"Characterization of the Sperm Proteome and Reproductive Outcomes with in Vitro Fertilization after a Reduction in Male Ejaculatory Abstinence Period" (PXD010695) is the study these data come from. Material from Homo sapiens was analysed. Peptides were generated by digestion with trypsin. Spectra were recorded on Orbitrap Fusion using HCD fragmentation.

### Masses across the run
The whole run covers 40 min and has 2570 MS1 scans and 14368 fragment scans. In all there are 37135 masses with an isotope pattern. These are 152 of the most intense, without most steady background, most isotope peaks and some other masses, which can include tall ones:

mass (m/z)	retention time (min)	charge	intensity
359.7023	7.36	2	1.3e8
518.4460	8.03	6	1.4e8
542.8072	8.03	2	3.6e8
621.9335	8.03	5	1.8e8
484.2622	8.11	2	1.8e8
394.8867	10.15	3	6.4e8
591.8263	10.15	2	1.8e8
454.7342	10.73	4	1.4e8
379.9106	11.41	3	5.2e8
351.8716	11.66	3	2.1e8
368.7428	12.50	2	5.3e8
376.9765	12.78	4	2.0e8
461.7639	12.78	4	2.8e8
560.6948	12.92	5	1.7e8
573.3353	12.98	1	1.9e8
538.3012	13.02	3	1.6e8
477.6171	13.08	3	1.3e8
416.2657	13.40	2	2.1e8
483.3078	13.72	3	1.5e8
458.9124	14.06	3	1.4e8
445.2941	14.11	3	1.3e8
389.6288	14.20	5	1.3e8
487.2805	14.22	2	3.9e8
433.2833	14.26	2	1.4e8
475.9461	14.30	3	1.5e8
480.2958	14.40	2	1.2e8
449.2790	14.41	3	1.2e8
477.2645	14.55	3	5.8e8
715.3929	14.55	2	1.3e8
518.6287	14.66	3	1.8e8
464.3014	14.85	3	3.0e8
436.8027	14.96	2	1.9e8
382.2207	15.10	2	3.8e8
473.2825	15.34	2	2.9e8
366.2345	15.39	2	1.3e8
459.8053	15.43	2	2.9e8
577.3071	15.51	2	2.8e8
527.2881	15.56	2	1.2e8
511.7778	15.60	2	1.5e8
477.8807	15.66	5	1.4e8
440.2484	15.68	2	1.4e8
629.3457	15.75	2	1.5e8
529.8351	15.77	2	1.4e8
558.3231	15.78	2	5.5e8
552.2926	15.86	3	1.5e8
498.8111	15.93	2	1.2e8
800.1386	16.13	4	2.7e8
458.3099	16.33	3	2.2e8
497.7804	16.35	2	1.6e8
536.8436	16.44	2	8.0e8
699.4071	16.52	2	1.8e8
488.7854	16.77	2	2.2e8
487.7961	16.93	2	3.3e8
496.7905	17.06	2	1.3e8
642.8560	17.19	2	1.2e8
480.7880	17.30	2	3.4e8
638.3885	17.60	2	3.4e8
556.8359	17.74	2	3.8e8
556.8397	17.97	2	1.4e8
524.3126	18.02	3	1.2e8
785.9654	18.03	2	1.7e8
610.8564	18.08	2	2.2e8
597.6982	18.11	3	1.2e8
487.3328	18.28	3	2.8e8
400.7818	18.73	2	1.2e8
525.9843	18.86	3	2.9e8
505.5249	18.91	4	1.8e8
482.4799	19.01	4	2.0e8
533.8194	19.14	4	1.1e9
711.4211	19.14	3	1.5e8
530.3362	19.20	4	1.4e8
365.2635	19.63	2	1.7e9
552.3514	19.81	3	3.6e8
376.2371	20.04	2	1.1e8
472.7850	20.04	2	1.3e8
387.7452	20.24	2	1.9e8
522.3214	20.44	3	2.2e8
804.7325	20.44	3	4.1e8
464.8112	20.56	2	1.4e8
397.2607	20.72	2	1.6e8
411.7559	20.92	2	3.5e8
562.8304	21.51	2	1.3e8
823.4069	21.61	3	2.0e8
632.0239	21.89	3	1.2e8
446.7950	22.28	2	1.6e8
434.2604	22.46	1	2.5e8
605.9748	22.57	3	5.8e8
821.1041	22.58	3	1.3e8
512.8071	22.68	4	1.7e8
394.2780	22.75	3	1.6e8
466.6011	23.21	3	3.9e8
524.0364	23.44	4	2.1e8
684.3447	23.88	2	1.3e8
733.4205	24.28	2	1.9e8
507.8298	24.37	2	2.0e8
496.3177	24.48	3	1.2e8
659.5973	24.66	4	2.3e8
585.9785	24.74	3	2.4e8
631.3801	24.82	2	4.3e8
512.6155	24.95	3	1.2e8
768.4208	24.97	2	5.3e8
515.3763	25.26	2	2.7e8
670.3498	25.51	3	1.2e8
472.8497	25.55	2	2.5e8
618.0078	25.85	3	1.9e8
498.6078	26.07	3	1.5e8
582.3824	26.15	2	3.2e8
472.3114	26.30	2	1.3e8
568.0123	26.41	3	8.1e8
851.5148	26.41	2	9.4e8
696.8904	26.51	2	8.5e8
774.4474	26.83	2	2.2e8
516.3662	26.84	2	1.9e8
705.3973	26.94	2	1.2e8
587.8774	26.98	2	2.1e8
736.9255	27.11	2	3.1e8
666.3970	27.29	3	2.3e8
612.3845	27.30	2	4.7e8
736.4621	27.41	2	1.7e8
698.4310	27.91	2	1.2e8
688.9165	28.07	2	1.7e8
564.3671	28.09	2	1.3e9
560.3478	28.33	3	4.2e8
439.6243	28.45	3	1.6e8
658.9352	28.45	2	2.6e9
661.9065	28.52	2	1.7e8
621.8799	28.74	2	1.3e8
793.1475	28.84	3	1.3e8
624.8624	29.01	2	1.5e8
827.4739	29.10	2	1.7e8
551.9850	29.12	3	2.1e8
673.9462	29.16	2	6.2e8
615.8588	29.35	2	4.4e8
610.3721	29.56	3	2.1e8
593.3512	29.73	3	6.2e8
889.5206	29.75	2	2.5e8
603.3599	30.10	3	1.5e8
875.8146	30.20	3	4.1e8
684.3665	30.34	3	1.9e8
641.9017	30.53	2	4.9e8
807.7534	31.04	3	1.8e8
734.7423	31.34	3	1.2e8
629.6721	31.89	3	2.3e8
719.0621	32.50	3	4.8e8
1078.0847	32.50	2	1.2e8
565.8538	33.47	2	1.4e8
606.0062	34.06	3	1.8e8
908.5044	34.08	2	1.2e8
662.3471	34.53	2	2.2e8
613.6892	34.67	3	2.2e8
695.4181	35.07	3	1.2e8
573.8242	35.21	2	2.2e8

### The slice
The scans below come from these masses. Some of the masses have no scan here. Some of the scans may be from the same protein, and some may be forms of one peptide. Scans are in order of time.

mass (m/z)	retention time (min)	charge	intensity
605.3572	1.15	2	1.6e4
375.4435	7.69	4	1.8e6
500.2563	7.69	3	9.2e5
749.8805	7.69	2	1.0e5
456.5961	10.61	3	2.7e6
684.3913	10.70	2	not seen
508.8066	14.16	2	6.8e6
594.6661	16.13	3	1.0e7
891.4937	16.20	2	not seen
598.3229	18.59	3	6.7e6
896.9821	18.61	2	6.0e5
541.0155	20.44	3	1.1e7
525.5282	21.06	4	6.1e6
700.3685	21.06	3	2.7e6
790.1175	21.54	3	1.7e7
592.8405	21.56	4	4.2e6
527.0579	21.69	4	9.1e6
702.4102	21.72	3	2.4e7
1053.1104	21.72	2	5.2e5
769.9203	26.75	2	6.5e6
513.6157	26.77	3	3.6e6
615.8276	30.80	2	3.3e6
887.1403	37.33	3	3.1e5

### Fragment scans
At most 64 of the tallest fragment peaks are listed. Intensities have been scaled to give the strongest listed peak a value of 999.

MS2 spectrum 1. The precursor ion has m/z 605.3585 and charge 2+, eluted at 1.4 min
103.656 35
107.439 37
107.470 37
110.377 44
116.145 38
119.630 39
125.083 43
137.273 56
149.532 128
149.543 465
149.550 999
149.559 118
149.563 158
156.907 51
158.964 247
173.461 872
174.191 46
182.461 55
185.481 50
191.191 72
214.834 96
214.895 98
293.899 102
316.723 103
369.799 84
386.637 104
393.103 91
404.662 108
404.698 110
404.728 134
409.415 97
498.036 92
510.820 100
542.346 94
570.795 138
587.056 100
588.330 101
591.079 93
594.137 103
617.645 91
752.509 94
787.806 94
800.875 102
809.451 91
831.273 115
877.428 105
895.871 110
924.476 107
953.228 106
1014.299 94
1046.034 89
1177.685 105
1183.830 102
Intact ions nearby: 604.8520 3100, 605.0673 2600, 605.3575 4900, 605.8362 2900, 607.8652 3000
Annotation: no ion series assigned
Match: not identified

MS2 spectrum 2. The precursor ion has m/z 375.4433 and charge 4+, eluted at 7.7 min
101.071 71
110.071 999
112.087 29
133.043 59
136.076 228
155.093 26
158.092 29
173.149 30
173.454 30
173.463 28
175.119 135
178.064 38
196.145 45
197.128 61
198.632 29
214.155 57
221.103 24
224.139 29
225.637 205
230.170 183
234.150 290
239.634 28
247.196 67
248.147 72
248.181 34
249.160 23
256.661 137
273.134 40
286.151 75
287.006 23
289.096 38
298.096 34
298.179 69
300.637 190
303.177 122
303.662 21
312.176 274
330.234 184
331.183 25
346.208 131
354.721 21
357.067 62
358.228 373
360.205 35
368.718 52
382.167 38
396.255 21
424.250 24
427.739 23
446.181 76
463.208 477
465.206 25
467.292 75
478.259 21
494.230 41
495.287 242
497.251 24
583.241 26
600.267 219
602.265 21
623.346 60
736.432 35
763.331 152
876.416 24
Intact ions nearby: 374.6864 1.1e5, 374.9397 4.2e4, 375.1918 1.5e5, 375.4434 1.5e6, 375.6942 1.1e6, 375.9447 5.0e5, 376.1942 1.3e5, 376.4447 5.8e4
Annotation: 175.119 is y1, 303.177 is y2, 463.208 is y3, 600.267 is y4, 300.637 is y4^2, 763.331 is y5, 382.167 is y5^2, 876.416 is y6, 358.228 is b1, 495.287 is b2, 248.147 is b2^2, 623.346 is b3, 312.176 is b3^2, 736.432 is b4, 368.718 is b4^2, 158.092 is y1-NH3, 286.151 is y2-NH3, 446.181 is y3-NH3, 583.241 is y4-NH3, 494.230 is y7-NH3^2, 478.259 is b2-NH3, 239.634 is b2-NH3^2, 303.662 is b3-NH3^2, 360.205 is b4-NH3^2, 330.234 is a1, 467.292 is a2, 289.096 is internal-C[+57.0215]Q, 298.096 is internal-HC[+57.0215], 101.071 is Q immonium, 110.071 is H immonium, 112.087 is R-NH3 immonium, 133.043 is C(cam) immonium, 136.076 is Y immonium, 230.170 is intact tag
Match: [+229.1629]-QHQLYHC[+57.0215]QR - confident
Source protein: Ciliary microtubule inner protein 2A (CIMIP2A, Q6J272)

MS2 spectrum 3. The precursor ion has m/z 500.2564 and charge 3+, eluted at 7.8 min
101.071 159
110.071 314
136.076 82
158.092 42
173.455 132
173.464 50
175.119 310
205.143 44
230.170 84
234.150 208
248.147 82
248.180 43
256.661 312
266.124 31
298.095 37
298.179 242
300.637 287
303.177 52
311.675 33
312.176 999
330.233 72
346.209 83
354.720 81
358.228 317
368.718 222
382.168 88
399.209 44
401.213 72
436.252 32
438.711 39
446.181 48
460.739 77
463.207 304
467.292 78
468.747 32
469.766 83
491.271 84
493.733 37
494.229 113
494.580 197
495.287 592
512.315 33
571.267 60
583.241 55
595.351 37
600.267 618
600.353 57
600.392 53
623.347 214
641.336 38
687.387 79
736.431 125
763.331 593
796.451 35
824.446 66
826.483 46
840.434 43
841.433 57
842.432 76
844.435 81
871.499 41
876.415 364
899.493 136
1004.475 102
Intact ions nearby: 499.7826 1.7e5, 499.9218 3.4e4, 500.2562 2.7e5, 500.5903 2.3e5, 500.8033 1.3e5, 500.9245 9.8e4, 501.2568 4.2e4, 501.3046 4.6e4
The same neutral mass as scan 2, at another charge and at about the same time. Shared peaks include that scan's y1, y2, y3, y4, y4^2, y5, y5^2 and y6.
Annotation: 175.119 is y1, 303.177 is y2, 463.207 is y3, 600.267 is y4, 300.637 is y4^2, 763.331 is y5, 382.168 is y5^2, 876.415 is y6, 438.711 is y6^2, 1004.475 is y7, 571.267 is y8^2, 358.228 is b1, 495.287 is b2, 248.147 is b2^2, 623.347 is b3, 312.176 is b3^2, 736.431 is b4, 368.718 is b4^2, 899.493 is b5, 158.092 is y1-NH3, 446.181 is y3-NH3, 583.241 is y4-NH3, 494.229 is y7-NH3^2, 330.233 is a1, 467.292 is a2, 595.351 is a3, 871.499 is a5, 494.580 is p-NH3^3, 266.124 is internal-HQ, 298.095 is internal-HC[+57.0215], 101.071 is Q immonium, 110.071 is H immonium, 136.076 is Y immonium, 230.170 is intact tag
Match: [+229.1629]-QHQLYHC[+57.0215]QR - confident
Source protein: Ciliary microtubule inner protein 2A (CIMIP2A, Q6J272)

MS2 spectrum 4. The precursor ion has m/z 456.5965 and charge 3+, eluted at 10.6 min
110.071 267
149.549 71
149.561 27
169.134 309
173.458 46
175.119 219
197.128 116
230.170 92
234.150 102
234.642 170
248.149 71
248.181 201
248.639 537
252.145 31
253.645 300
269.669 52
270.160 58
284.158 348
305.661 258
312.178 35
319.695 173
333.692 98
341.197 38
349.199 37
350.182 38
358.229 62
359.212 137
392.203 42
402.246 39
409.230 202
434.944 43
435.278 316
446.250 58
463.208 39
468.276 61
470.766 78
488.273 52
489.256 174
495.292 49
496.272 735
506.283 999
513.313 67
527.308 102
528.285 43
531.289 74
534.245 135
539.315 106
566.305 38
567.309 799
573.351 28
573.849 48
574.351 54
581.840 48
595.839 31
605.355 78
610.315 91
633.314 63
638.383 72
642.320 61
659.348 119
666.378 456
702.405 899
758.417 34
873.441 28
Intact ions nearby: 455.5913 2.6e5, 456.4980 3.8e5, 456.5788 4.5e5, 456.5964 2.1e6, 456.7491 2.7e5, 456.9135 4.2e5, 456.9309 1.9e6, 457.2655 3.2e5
Annotation: 175.119 is y1, 312.178 is y2, 409.230 is y3, 506.283 is y4, 253.645 is y4^2, 605.355 is y5, 702.405 is y6, 359.212 is b1, 496.272 is b2, 248.639 is b2^2, 567.309 is b3, 284.158 is b3^2, 666.378 is b4, 333.692 is b4^2, 392.203 is y3-NH3, 488.273 is y4-H2O, 489.256 is y4-NH3, 468.276 is a2, 539.315 is a3, 638.383 is a4, 169.134 is internal-VP-CO, 197.128 is internal-VP, 110.071 is H immonium, 230.170 is intact tag
Match: [+229.1629]-EHAVPVPPHR - confident
Source protein: Cilia- and flagella-associated protein 107 (CFAP107, Q8N1D5)

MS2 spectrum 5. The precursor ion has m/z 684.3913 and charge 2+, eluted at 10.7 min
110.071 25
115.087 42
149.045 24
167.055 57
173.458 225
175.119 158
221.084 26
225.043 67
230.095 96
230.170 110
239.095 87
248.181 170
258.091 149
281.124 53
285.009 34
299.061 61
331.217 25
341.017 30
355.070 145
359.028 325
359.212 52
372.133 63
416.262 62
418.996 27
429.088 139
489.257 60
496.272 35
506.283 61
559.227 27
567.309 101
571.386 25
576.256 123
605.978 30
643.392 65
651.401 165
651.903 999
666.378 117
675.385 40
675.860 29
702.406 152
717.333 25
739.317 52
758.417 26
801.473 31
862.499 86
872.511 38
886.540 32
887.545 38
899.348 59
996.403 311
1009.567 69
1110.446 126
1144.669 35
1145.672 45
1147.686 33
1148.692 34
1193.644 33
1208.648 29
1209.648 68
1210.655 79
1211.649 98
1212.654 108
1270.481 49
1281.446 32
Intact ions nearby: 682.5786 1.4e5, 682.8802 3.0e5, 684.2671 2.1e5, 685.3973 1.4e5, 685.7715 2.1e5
The same neutral mass as scan 4, in a different charge state and at about the same time. Recurring here: scan 4's b1, b2, b3, b4, y1, y4 and y6.
Annotation: 175.119 is y1, 506.283 is y4, 702.406 is y6, 801.473 is y7, 872.511 is y8, 1009.567 is y9, 359.212 is b1, 496.272 is b2, 567.309 is b3, 666.378 is b4, 862.499 is b6, 489.257 is y4-NH3, 331.217 is a1, 675.385 is p-H2O^2, 110.071 is H immonium, 230.170 is intact tag
Match: [+229.1629]-EHAVPVPPHR - confident
Source protein: Cilia- and flagella-associated protein 107 (CFAP107, Q8N1D5)

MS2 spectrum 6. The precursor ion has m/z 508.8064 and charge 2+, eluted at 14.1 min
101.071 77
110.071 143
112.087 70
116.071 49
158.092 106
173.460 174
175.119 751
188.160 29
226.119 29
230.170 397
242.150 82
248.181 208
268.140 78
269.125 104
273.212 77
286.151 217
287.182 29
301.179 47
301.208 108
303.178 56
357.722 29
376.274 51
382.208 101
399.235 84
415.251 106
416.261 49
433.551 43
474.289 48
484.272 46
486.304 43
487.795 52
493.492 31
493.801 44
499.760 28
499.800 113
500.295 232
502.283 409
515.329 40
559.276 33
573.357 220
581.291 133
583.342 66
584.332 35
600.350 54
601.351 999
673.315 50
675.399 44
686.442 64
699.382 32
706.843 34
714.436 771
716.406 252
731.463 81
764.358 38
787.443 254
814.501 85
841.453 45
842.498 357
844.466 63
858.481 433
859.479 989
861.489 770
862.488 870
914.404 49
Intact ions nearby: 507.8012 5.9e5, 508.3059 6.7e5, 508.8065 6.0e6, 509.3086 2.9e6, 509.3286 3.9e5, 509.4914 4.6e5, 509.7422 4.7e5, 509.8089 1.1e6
Annotation: 175.119 is y1, 303.178 is y2, 416.261 is y3, 515.329 is y4, 716.406 is y6, 301.208 is b1, 415.251 is b2, 502.283 is b3, 601.351 is b4, 714.436 is b5, 842.498 is b6, 158.092 is y1-NH3, 286.151 is y2-NH3, 399.235 is y3-NH3, 699.382 is y6-NH3, 484.272 is b3-H2O, 583.342 is b4-H2O, 273.212 is a1, 474.289 is a3, 573.357 is a4, 686.442 is a5, 814.501 is a6, 499.800 is p-H2O^2, 500.295 is p-NH3^2, 242.150 is internal-LQ, 101.071 is Q immonium, 112.087 is R-NH3 immonium, 230.170 is intact tag
Match: [+229.1629]-ANSVLQR - confident
Source protein: F-box/WD repeat-containing protein 9 (FBXW9, Q5XUX1)

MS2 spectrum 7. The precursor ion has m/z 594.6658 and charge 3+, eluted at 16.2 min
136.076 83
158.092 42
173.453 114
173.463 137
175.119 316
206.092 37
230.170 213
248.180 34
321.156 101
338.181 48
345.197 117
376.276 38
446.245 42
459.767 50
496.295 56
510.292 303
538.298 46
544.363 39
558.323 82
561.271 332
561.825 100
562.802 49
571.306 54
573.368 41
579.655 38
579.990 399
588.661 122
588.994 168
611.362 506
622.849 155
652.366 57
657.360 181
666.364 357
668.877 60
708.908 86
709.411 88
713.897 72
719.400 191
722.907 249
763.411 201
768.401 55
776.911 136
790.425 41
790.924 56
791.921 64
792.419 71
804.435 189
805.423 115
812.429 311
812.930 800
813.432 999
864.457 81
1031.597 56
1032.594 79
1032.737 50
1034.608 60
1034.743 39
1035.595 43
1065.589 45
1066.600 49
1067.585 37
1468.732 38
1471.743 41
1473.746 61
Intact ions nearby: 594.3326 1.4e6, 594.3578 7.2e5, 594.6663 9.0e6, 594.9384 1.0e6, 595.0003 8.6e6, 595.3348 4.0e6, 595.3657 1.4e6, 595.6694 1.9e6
Annotation: 175.119 is y1, 338.181 is y2, 538.298 is y4, 763.411 is y6, 864.457 is y7, 611.362 is y8^2, 668.877 is y9^2, 719.400 is y10^2, 345.197 is b1, 446.245 is b2, 561.271 is b3, 459.767 is b4^2, 510.292 is b5^2, 622.849 is b7^2, 722.907 is b9^2, 804.435 is b10^2, 158.092 is y1-NH3, 321.156 is y2-NH3, 657.360 is b8-H2O^2, 713.897 is b9-H2O^2, 588.661 is p-H2O^3, 588.994 is p-NH3^3, 136.076 is Y immonium, 230.170 is intact tag
Match: [+229.1629]-DTDK[+229.1629]TPQSIYR - confident
Source protein: Cilia- and flagella-associated protein 107 (CFAP107, Q8N1D5)

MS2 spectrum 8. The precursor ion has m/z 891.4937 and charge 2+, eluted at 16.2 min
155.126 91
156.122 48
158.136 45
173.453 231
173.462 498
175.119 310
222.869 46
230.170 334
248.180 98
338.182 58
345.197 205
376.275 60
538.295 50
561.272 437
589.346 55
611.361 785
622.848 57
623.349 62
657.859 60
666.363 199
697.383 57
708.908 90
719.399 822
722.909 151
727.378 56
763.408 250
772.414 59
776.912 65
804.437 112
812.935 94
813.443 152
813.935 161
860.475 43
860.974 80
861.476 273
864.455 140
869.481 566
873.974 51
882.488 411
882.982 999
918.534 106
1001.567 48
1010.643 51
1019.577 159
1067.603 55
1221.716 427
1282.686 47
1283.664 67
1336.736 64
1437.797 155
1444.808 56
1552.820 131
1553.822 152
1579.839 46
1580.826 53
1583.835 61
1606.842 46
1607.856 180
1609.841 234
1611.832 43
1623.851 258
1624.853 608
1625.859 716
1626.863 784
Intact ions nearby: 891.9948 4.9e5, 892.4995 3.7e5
The same neutral mass as scan 7, at another charge and at about the same time. Shared peaks include that scan's b10^2, y1, y2, y4, y6, y7, y8^2 and y10^2.
Annotation: 175.119 is y1, 338.182 is y2, 538.295 is y4, 666.363 is y5, 763.408 is y6, 864.455 is y7, 1221.716 is y8, 611.361 is y8^2, 1336.736 is y9, 1437.797 is y10, 719.399 is y10^2, 345.197 is b1, 561.272 is b3, 918.534 is b4, 1019.577 is b5, 622.848 is b7^2, 1444.808 is b9, 722.909 is b9^2, 1607.856 is b10, 804.437 is b10^2, 1001.567 is b5-H2O, 657.859 is b8-NH3^2, 882.488 is p-H2O^2, 882.982 is p-NH3^2, 230.170 is intact tag, 623.349 is b7^2 iso1
Match: [+229.1629]-DTDK[+229.1629]TPQSIYR - confident
Source protein: Cilia- and flagella-associated protein 107 (CFAP107, Q8N1D5)

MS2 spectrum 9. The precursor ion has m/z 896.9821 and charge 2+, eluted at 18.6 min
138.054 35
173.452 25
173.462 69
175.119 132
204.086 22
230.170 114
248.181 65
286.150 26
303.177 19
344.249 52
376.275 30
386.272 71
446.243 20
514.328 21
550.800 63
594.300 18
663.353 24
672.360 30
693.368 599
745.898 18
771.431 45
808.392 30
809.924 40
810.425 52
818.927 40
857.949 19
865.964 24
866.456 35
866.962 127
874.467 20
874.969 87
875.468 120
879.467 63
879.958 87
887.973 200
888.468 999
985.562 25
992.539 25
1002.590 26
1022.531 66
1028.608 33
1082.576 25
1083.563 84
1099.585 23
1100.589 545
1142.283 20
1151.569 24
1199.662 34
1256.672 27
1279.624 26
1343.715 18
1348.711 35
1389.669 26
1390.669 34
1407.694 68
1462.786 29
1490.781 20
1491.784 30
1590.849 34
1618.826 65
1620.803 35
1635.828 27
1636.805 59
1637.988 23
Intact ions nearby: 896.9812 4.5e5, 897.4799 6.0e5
Annotation: 175.119 is y1, 303.177 is y2, 594.300 is y5, 693.368 is y6, 808.392 is y7, 1022.531 is y9, 1151.569 is y10, 1279.624 is y11, 1407.694 is y12, 386.272 is b1, 514.328 is b2, 771.431 is b4, 985.562 is b6, 1100.589 is b7, 550.800 is b7^2, 1199.662 is b8, 1256.672 is b9, 1343.715 is b10, 672.360 is b10^2, 1490.781 is b11, 745.898 is b11^2, 1618.826 is b12, 809.924 is b12^2, 286.150 is y2-NH3, 1389.669 is y12-H2O, 1390.669 is y12-NH3, 1082.576 is b7-H2O, 1083.563 is b7-NH3, 663.353 is b10-H2O^2, 1462.786 is a11, 1590.849 is a12, 887.973 is p-H2O^2, 888.468 is p-NH3^2, 230.170 is intact tag, 810.425 is b12^2 iso1, 1491.784 is b11 iso1
Match: [+229.1629]-RQQETLDVGSFQR - confident
Source protein: Ciliary microtubule inner protein 2A (CIMIP2A, Q6J272)

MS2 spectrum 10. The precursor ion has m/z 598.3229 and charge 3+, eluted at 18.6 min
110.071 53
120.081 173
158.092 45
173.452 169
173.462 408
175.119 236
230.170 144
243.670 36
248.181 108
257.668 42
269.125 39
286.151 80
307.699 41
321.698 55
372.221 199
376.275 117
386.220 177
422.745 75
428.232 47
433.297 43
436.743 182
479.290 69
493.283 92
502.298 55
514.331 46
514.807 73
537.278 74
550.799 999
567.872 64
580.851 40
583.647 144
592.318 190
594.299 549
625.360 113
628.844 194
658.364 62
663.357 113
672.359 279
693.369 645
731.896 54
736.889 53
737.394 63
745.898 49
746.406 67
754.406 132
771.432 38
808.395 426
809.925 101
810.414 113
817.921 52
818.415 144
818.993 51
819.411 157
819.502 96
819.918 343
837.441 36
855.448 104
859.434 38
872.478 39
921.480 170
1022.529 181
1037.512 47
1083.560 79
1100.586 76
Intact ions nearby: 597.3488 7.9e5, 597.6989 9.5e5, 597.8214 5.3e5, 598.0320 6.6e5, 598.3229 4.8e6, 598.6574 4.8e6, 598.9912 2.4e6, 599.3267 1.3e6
The same neutral mass as scan 9, in a different charge state and at about the same time. The peaks in common include that scan's b10^2, b11^2, b12^2, y1, y5, y6, y7 and y9.
Annotation: 175.119 is y1, 537.278 is y4, 594.299 is y5, 693.369 is y6, 808.395 is y7, 921.480 is y8, 1022.529 is y9, 514.331 is b2, 257.668 is b2^2, 321.698 is b3^2, 771.432 is b4, 386.220 is b4^2, 872.478 is b5, 436.743 is b5^2, 493.283 is b6^2, 1100.586 is b7, 550.799 is b7^2, 628.844 is b9^2, 672.359 is b10^2, 745.898 is b11^2, 809.925 is b12^2, 158.092 is y1-NH3, 286.151 is y2-NH3, 625.360 is b3-NH3, 754.406 is b4-NH3, 855.448 is b5-NH3, 428.232 is b5-NH3^2, 1083.560 is b7-NH3, 663.357 is b10-H2O^2, 736.889 is b11-H2O^2, 592.318 is p-H2O^3, 120.081 is F immonium, 230.170 is intact tag, 737.394 is b11-H2O^2 iso1, 746.406 is b11^2 iso1
Match: [+229.1629]-RQQETLDVGSFQR - confident
Source protein: Ciliary microtubule inner protein 2A (CIMIP2A, Q6J272)

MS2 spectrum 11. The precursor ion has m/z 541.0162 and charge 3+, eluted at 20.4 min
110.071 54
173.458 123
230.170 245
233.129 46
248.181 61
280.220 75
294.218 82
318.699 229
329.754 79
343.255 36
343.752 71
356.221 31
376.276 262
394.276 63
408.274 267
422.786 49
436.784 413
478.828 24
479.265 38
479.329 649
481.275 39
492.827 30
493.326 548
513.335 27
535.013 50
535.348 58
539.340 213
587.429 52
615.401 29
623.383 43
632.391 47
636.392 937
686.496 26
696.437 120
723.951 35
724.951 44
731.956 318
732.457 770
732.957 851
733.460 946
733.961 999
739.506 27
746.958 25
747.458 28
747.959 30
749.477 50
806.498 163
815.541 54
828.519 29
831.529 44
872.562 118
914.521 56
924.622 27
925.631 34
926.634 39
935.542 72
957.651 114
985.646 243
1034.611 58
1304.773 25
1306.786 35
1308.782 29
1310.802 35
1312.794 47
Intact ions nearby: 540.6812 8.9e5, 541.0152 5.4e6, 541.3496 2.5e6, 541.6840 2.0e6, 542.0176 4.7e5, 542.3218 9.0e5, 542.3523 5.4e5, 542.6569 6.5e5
Annotation: 376.276 is y1, 539.340 is y2, 636.392 is y3, 318.699 is y3^2, 749.477 is y4, 806.498 is y5, 935.542 is y6, 1034.611 is y7, 587.429 is b1, 294.218 is b1^2, 686.496 is b2, 343.752 is b2^2, 815.541 is b3, 408.274 is b3^2, 872.562 is b4, 436.784 is b4^2, 985.646 is b5, 493.326 is b5^2, 623.383 is b7^2, 732.457 is y4-NH3, 957.651 is a5, 535.013 is p-H2O^3, 230.170 is intact tag, 535.348 is p-H2O^3 iso1
Match: [+229.1629]-K[+229.1629]VEGLPYK[+229.1629] - confident
Source protein: Cilia- and flagella-associated protein 107 (CFAP107, Q8N1D5)

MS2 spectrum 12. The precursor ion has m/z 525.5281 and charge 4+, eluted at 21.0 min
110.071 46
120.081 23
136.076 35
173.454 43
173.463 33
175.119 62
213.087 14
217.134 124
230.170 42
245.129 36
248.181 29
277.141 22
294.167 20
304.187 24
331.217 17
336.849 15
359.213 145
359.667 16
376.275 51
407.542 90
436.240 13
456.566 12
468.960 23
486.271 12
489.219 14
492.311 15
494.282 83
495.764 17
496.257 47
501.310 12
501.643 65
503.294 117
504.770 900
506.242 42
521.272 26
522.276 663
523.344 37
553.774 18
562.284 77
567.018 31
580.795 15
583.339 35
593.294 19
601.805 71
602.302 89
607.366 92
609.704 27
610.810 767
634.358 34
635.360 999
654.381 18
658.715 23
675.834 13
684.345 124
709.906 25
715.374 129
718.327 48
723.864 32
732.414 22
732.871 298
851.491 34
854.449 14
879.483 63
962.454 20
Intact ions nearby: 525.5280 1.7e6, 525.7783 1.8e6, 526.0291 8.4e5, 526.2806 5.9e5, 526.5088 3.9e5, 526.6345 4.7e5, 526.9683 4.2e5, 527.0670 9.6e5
Annotation: 175.119 is y1, 503.294 is y4, 715.374 is y6, 436.240 is y7^2, 504.770 is y8^2, 336.849 is y8^3, 562.284 is y9^2, 610.810 is y10^2, 407.542 is y10^3, 684.345 is y11^2, 456.566 is y11^3, 732.871 is y12^2, 359.213 is b1, 522.276 is b2, 635.360 is b3, 732.414 is b4, 879.483 is b5, 486.271 is y4-NH3, 854.449 is y7-NH3, 495.764 is y8-H2O^2, 496.257 is y8-NH3^2, 553.774 is y9-NH3^2, 601.805 is y10-H2O^2, 602.302 is y10-NH3^2, 675.834 is y11-NH3^2, 723.864 is y12-H2O^2, 331.217 is a1, 494.282 is a2, 607.366 is a3, 851.491 is a5, 521.272 is p-NH3^4, 213.087 is internal-PD, 217.134 is internal-PF-CO, 245.129 is internal-PF, 294.167 is internal-HR, 718.327 is internal-PDHRPD, 110.071 is H immonium, 120.081 is F immonium, 136.076 is Y immonium, 230.170 is intact tag
Match: [+229.1629]-EYIPFPDHRPDQISR - confident
Source protein: Cilia- and flagella-associated protein 107 (CFAP107, Q8N1D5)

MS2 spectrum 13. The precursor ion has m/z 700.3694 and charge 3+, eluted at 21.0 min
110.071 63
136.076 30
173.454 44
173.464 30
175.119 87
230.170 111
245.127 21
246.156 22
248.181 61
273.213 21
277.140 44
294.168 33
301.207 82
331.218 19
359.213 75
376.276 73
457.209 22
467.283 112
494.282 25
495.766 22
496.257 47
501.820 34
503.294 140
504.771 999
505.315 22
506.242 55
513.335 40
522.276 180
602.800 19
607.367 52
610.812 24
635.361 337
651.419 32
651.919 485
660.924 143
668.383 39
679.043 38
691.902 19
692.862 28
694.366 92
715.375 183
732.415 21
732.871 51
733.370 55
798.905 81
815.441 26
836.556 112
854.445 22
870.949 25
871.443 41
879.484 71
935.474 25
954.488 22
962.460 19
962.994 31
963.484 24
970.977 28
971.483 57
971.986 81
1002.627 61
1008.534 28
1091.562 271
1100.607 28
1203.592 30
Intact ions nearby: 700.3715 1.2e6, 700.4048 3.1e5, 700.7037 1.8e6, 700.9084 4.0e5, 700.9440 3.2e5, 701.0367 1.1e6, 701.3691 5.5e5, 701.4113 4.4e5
Same neutral mass as scan 12, in a different charge state and at about the same time. The peaks in common include scan 12's b4, b5, y1, y4, y6, y8^2, y10^2 and y12^2.
Annotation: 175.119 is y1, 503.294 is y4, 715.375 is y6, 1008.534 is y8, 504.771 is y8^2, 610.812 is y10^2, 732.871 is y12^2, 870.949 is y14^2, 359.213 is b1, 522.276 is b2, 635.361 is b3, 732.415 is b4, 879.484 is b5, 1091.562 is b7, 692.862 is b9^2, 798.905 is b11^2, 962.994 is b14^2, 245.127 is y2-NH3, 854.445 is y7-NH3, 495.766 is y8-H2O^2, 496.257 is y8-NH3^2, 1203.592 is y10-NH3, 954.488 is b14-NH3^2, 331.218 is a1, 494.282 is a2, 607.367 is a3, 694.366 is p-H2O^3, 294.168 is internal-HR, 457.209 is internal-PFPD, 110.071 is H immonium, 136.076 is Y immonium, 230.170 is intact tag, 733.370 is y12^2 iso1, 871.443 is y14^2 iso1
Match: [+229.1629]-EYIPFPDHRPDQISR - confident
Source protein: Cilia- and flagella-associated protein 107 (CFAP107, Q8N1D5)

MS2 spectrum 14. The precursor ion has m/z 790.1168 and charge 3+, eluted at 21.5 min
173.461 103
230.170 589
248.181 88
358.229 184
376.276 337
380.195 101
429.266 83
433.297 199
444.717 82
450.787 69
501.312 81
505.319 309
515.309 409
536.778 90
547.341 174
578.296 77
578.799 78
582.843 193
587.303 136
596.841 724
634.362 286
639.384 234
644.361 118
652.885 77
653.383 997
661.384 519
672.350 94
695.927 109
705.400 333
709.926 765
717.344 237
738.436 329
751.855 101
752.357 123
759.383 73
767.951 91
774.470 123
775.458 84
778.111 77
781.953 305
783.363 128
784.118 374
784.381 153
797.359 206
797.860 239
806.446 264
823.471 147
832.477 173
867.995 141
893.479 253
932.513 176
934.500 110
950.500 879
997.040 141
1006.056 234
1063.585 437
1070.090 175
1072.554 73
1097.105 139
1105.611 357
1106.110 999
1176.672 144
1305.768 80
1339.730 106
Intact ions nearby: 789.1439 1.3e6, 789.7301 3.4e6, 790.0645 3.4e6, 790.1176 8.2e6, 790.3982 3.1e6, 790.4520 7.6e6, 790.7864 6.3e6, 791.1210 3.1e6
Annotation: 376.276 is y1, 505.319 is y2, 634.362 is y3, 705.400 is y4, 806.446 is y5, 893.479 is y6, 950.500 is y7, 1063.585 is y8, 1176.672 is y9, 1339.730 is y10, 1006.056 is y14^2, 358.229 is b1, 429.266 is b2, 450.787 is b4^2, 515.309 is b5^2, 596.841 is b6^2, 1305.768 is b7, 653.383 is b7^2, 709.926 is b8^2, 738.436 is b9^2, 781.953 is b10^2, 832.477 is b11^2, 867.995 is b12^2, 932.513 is b13^2, 997.040 is b14^2, 823.471 is b11-H2O^2, 784.118 is p-H2O^3, 230.170 is intact tag
Match: [+229.1629]-QANK[+229.1629]EYLLGSTAEEK[+229.1629] - confident
Source protein: Eukaryotic translation elongation factor 1 epsilon-1 (EEF1E1, O43324)
Another precursor seems to contribute: [+229.1629]-EREDEIATMEC[+57.0215]INNGK[+229.1629], charge 3, m/z 789.73; its peaks: 433.297 is y2, 547.341 is y3, 644.361 is b3, 661.384 is y4, 759.383 is b4, 774.470 is y5, 934.500 is y6, 1072.554 is b7

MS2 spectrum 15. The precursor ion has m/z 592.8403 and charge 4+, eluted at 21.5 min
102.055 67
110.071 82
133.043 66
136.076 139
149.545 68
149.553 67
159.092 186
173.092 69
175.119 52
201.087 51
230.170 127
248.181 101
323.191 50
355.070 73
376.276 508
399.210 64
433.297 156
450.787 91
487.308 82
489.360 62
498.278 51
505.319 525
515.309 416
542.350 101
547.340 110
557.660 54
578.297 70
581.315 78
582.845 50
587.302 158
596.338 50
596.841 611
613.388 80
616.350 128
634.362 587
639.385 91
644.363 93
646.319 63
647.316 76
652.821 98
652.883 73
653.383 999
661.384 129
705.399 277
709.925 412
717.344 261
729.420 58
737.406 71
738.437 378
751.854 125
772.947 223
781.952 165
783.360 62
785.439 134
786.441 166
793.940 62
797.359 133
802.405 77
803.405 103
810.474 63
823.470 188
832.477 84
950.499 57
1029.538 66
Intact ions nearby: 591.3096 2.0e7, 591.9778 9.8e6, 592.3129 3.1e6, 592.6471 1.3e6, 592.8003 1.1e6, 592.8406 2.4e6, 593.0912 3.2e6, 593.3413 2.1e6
Same neutral mass as scan 14, at another charge and at about the same time. Recurring here: that scan's b9^2, b10^2, b11^2, y1, y2, y3, y4 and y7.
Annotation: 376.276 is y1, 505.319 is y2, 634.362 is y3, 705.399 is y4, 950.499 is y7, 450.787 is b4^2, 515.309 is b5^2, 596.841 is b6^2, 653.383 is b7^2, 709.925 is b8^2, 738.437 is b9^2, 781.952 is b10^2, 832.477 is b11^2, 487.308 is y2-H2O, 616.350 is y3-H2O, 772.947 is b10-H2O^2, 823.470 is b11-H2O^2, 173.092 is internal-TA, 201.087 is internal-AE, 102.055 is E immonium, 136.076 is Y immonium, 230.170 is intact tag
Match: [+229.1629]-QANK[+229.1629]EYLLGSTAEEK[+229.1629] - confident
Source protein: Eukaryotic translation elongation factor 1 epsilon-1 (EEF1E1, O43324)

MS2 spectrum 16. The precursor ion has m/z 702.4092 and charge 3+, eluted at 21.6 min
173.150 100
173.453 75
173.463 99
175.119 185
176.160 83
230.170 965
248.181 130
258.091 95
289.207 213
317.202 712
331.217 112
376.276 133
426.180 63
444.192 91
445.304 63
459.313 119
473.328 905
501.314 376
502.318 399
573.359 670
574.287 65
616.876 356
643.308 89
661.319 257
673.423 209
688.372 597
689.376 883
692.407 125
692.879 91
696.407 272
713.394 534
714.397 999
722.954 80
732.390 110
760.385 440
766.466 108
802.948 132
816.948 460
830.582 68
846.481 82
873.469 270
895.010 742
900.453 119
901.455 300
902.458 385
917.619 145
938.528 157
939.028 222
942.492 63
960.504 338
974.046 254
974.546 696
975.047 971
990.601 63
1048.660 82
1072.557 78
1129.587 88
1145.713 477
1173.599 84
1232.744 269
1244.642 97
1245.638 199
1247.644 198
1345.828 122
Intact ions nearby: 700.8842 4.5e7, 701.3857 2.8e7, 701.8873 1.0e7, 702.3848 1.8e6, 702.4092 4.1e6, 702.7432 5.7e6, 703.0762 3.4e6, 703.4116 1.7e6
Annotation: 376.276 is y1, 473.328 is y2, 830.582 is y3, 917.619 is y4, 459.313 is y4^2, 1048.660 is y5, 1145.713 is y6, 573.359 is y6^2, 1232.744 is y7, 616.876 is y7^2, 1345.828 is y8, 673.423 is y8^2, 722.954 is y9^2, 766.466 is y10^2, 846.481 is y11^2, 895.010 is y12^2, 317.202 is b1, 574.287 is b3, 661.319 is b4, 760.385 is b5, 873.469 is b6, 960.504 is b7, 816.948 is b11^2, 643.308 is b4-H2O, 942.492 is b7-H2O, 289.207 is a1, 732.390 is a5, 696.407 is p-H2O^3, 258.091 is internal-PC[+57.0215], 444.192 is internal-PC[+57.0215]SV, 230.170 is intact tag
Match: [+229.1629]-SPC[+57.0215]SVLSPMSK[+229.1629]PK[+229.1629] - confident
Source protein: Ciliary microtubule inner protein 2A (CIMIP2A, Q6J272)
Another precursor seems to contribute: [+229.1629]-TLEDPDLNVR, charge 2, m/z 700.88; its peaks: 175.119 is y1, 501.314 is y4, 688.372 is b4, 713.394 is y6, 900.453 is b6

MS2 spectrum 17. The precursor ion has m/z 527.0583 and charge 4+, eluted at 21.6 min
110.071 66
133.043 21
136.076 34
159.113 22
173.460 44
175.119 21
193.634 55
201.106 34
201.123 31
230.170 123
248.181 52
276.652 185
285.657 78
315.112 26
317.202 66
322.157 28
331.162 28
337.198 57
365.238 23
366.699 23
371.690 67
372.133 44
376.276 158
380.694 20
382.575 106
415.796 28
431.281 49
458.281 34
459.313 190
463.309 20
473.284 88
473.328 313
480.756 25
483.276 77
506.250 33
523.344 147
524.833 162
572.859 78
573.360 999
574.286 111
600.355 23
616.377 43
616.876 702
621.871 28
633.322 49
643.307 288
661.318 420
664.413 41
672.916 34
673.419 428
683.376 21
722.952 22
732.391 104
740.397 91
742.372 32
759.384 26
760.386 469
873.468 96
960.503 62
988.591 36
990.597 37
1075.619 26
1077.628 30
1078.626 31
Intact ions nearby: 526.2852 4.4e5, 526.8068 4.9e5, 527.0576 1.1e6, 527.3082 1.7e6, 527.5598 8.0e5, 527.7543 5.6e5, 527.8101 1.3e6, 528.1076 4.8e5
Same neutral mass as scan 16, at another charge and at about the same time. Shared peaks include scan 16's b7, y1, y2, y4^2, y6^2, y7^2, y8^2 and y9^2.
Annotation: 376.276 is y1, 473.328 is y2, 415.796 is y3^2, 459.313 is y4^2, 524.833 is y5^2, 573.360 is y6^2, 382.575 is y6^3, 616.876 is y7^2, 673.419 is y8^2, 722.952 is y9^2, 317.202 is b1, 574.286 is b3, 661.318 is b4, 760.386 is b5, 873.468 is b6, 960.503 is b7, 664.413 is y8-H2O^2, 643.307 is b4-H2O, 742.372 is b5-H2O, 633.322 is a4, 732.391 is a5, 201.123 is internal-LS, 133.043 is C(cam) immonium, 230.170 is intact tag
Match: [+229.1629]-SPC[+57.0215]SVLSPMSK[+229.1629]PK[+229.1629] - confident
Source protein: Ciliary microtubule inner protein 2A (CIMIP2A, Q6J272)

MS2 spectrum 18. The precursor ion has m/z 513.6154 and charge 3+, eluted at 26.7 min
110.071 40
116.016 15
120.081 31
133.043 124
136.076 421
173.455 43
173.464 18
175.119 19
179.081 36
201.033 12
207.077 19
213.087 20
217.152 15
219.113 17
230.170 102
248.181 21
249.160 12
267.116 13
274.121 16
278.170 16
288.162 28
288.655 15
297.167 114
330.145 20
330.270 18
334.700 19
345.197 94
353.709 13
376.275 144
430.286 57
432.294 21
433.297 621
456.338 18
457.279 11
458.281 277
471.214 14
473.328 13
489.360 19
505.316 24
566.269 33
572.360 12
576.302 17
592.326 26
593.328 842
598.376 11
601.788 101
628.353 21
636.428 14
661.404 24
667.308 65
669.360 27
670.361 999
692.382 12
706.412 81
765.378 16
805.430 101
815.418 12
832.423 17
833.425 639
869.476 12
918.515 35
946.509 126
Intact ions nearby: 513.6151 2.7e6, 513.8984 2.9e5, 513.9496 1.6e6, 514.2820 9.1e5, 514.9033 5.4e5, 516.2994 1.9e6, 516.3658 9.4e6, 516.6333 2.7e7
Annotation: 376.275 is y1, 433.297 is y2, 217.152 is y2^2, 593.328 is y3, 297.167 is y3^2, 706.412 is y4, 353.709 is y4^2, 869.476 is y5, 345.197 is b1, 458.281 is b2, 670.361 is b4, 833.425 is b5, 946.509 is b6, 576.302 is y3-NH3, 288.655 is y3-NH3^2, 815.418 is b5-H2O, 430.286 is a2, 805.430 is a5, 918.515 is a6, 213.087 is internal-PD, 274.121 is internal-LC[+57.0215], 133.043 is C(cam) immonium, 136.076 is Y immonium, 230.170 is intact tag
Match: [+229.1629]-DIPDYLC[+57.0215]GK[+229.1629] - confident
Source protein: E3 ubiquitin-protein ligase CHIP (STUB1, Q9UNE7)

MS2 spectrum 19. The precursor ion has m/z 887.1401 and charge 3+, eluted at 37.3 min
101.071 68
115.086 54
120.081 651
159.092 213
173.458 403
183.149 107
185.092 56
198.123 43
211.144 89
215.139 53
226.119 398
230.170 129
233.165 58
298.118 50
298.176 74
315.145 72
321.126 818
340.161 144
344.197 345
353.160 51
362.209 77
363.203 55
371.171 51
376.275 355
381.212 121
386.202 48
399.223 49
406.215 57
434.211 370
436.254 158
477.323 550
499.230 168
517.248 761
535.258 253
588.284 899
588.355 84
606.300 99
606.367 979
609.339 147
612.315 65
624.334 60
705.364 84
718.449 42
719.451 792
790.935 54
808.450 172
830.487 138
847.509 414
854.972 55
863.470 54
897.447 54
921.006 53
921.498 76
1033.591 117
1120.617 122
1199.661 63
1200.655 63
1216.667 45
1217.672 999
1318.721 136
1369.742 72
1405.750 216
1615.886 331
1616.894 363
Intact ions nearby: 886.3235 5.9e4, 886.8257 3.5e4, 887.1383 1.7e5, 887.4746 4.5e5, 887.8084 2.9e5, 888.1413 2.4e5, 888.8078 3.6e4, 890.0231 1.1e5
Annotation: 376.275 is y1, 477.323 is y2, 606.367 is y3, 719.451 is y4, 847.509 is y5, 1033.591 is y6, 1120.617 is y7, 1217.672 is y8, 609.339 is y8^2, 1318.721 is y9, 1405.750 is y10, 1615.886 is y12, 808.450 is y12^2, 921.006 is y14^2, 321.126 is b2, 434.211 is b3, 535.258 is b4, 606.300 is b5, 705.364 is b6, 588.355 is y3-H2O, 830.487 is y5-NH3, 1199.661 is y8-H2O, 1200.655 is y8-NH3, 863.470 is y13-H2O^2, 517.248 is b4-H2O, 588.284 is b5-H2O, 406.215 is a3, 183.149 is internal-PL-CO, 185.092 is internal-PS, 198.123 is internal-PQ-CO, 211.144 is internal-PL, 215.139 is internal-LT, 226.119 is internal-PQ, 298.176 is internal-PLS, 315.145 is internal-WQ, 340.161 is internal-NPQ, 344.197 is internal-FLT-H2O, 353.160 is internal-PSW-H2O, 362.209 is internal-FLT, 371.171 is internal-PSW, 386.202 is internal-TAVN, 399.223 is internal-PLST, 436.254 is internal-PQPL, 499.230 is internal-PSWQ, 612.315 is internal-PSWQI, 624.334 is internal-PQPLST, 101.071 is Q immonium, 120.081 is F immonium, 159.092 is W immonium, 230.170 is intact tag, 1616.894 is y12 iso1
Match: [+42.0106]-MFLTAVNPQPLSTPSWQIETK[+229.1629] - confident
Source protein: Cilia- and flagella-associated protein 107 (CFAP107, Q8N1D5)

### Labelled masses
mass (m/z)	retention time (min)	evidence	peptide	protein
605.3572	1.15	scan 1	no label	-
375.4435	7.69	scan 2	[+229.1629]-QHQLYHC[+57.0215]QR	CIMIP2A
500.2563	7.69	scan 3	[+229.1629]-QHQLYHC[+57.0215]QR	CIMIP2A
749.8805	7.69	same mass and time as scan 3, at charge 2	[+229.1629]-QHQLYHC[+57.0215]QR	CIMIP2A
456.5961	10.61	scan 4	[+229.1629]-EHAVPVPPHR	CFAP107
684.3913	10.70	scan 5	[+229.1629]-EHAVPVPPHR	CFAP107
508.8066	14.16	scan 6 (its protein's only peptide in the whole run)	[+229.1629]-ANSVLQR	FBXW9 (rests on one peptide)
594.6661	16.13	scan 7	[+229.1629]-DTDK[+229.1629]TPQSIYR	CFAP107
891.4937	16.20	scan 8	[+229.1629]-DTDK[+229.1629]TPQSIYR	CFAP107
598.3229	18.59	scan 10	[+229.1629]-RQQETLDVGSFQR	CIMIP2A
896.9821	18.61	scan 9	[+229.1629]-RQQETLDVGSFQR	CIMIP2A
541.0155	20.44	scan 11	[+229.1629]-K[+229.1629]VEGLPYK[+229.1629]	CFAP107
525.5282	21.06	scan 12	[+229.1629]-EYIPFPDHRPDQISR	CFAP107
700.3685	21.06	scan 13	[+229.1629]-EYIPFPDHRPDQISR	CFAP107
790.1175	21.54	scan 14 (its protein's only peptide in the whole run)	[+229.1629]-QANK[+229.1629]EYLLGSTAEEK[+229.1629]	EEF1E1 (rests on one peptide)
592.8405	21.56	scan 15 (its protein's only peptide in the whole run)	[+229.1629]-QANK[+229.1629]EYLLGSTAEEK[+229.1629]	EEF1E1 (rests on one peptide)
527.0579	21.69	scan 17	[+229.1629]-SPC[+57.0215]SVLSPMSK[+229.1629]PK[+229.1629]	CIMIP2A
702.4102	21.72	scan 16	[+229.1629]-SPC[+57.0215]SVLSPMSK[+229.1629]PK[+229.1629]	CIMIP2A
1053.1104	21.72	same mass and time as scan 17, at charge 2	[+229.1629]-SPC[+57.0215]SVLSPMSK[+229.1629]PK[+229.1629]	CIMIP2A
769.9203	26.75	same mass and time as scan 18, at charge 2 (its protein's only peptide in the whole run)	[+229.1629]-DIPDYLC[+57.0215]GK[+229.1629]	STUB1 (rests on one peptide)
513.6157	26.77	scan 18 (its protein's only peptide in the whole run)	[+229.1629]-DIPDYLC[+57.0215]GK[+229.1629]	STUB1 (rests on one peptide)
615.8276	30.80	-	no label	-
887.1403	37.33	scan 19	[+42.0106]-MFLTAVNPQPLSTPSWQIETK[+229.1629]	CFAP107

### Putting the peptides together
- Scans 2, 3, 9, 10, 16 and 17: 3 peptides of Ciliary microtubule inner protein 2A (CIMIP2A, Q6J272). These scans cover residues 51-63, 172-180 and 189-201 of its 317 residues.
- Scans 4, 5, 7, 8, 11, 12, 13 and 19: 5 peptides of Cilia- and flagella-associated protein 107 (CFAP107, Q8N1D5). These scans cover residues 1-21, 41-51, 53-67, 73-80 and 178-187 of its 194 residues.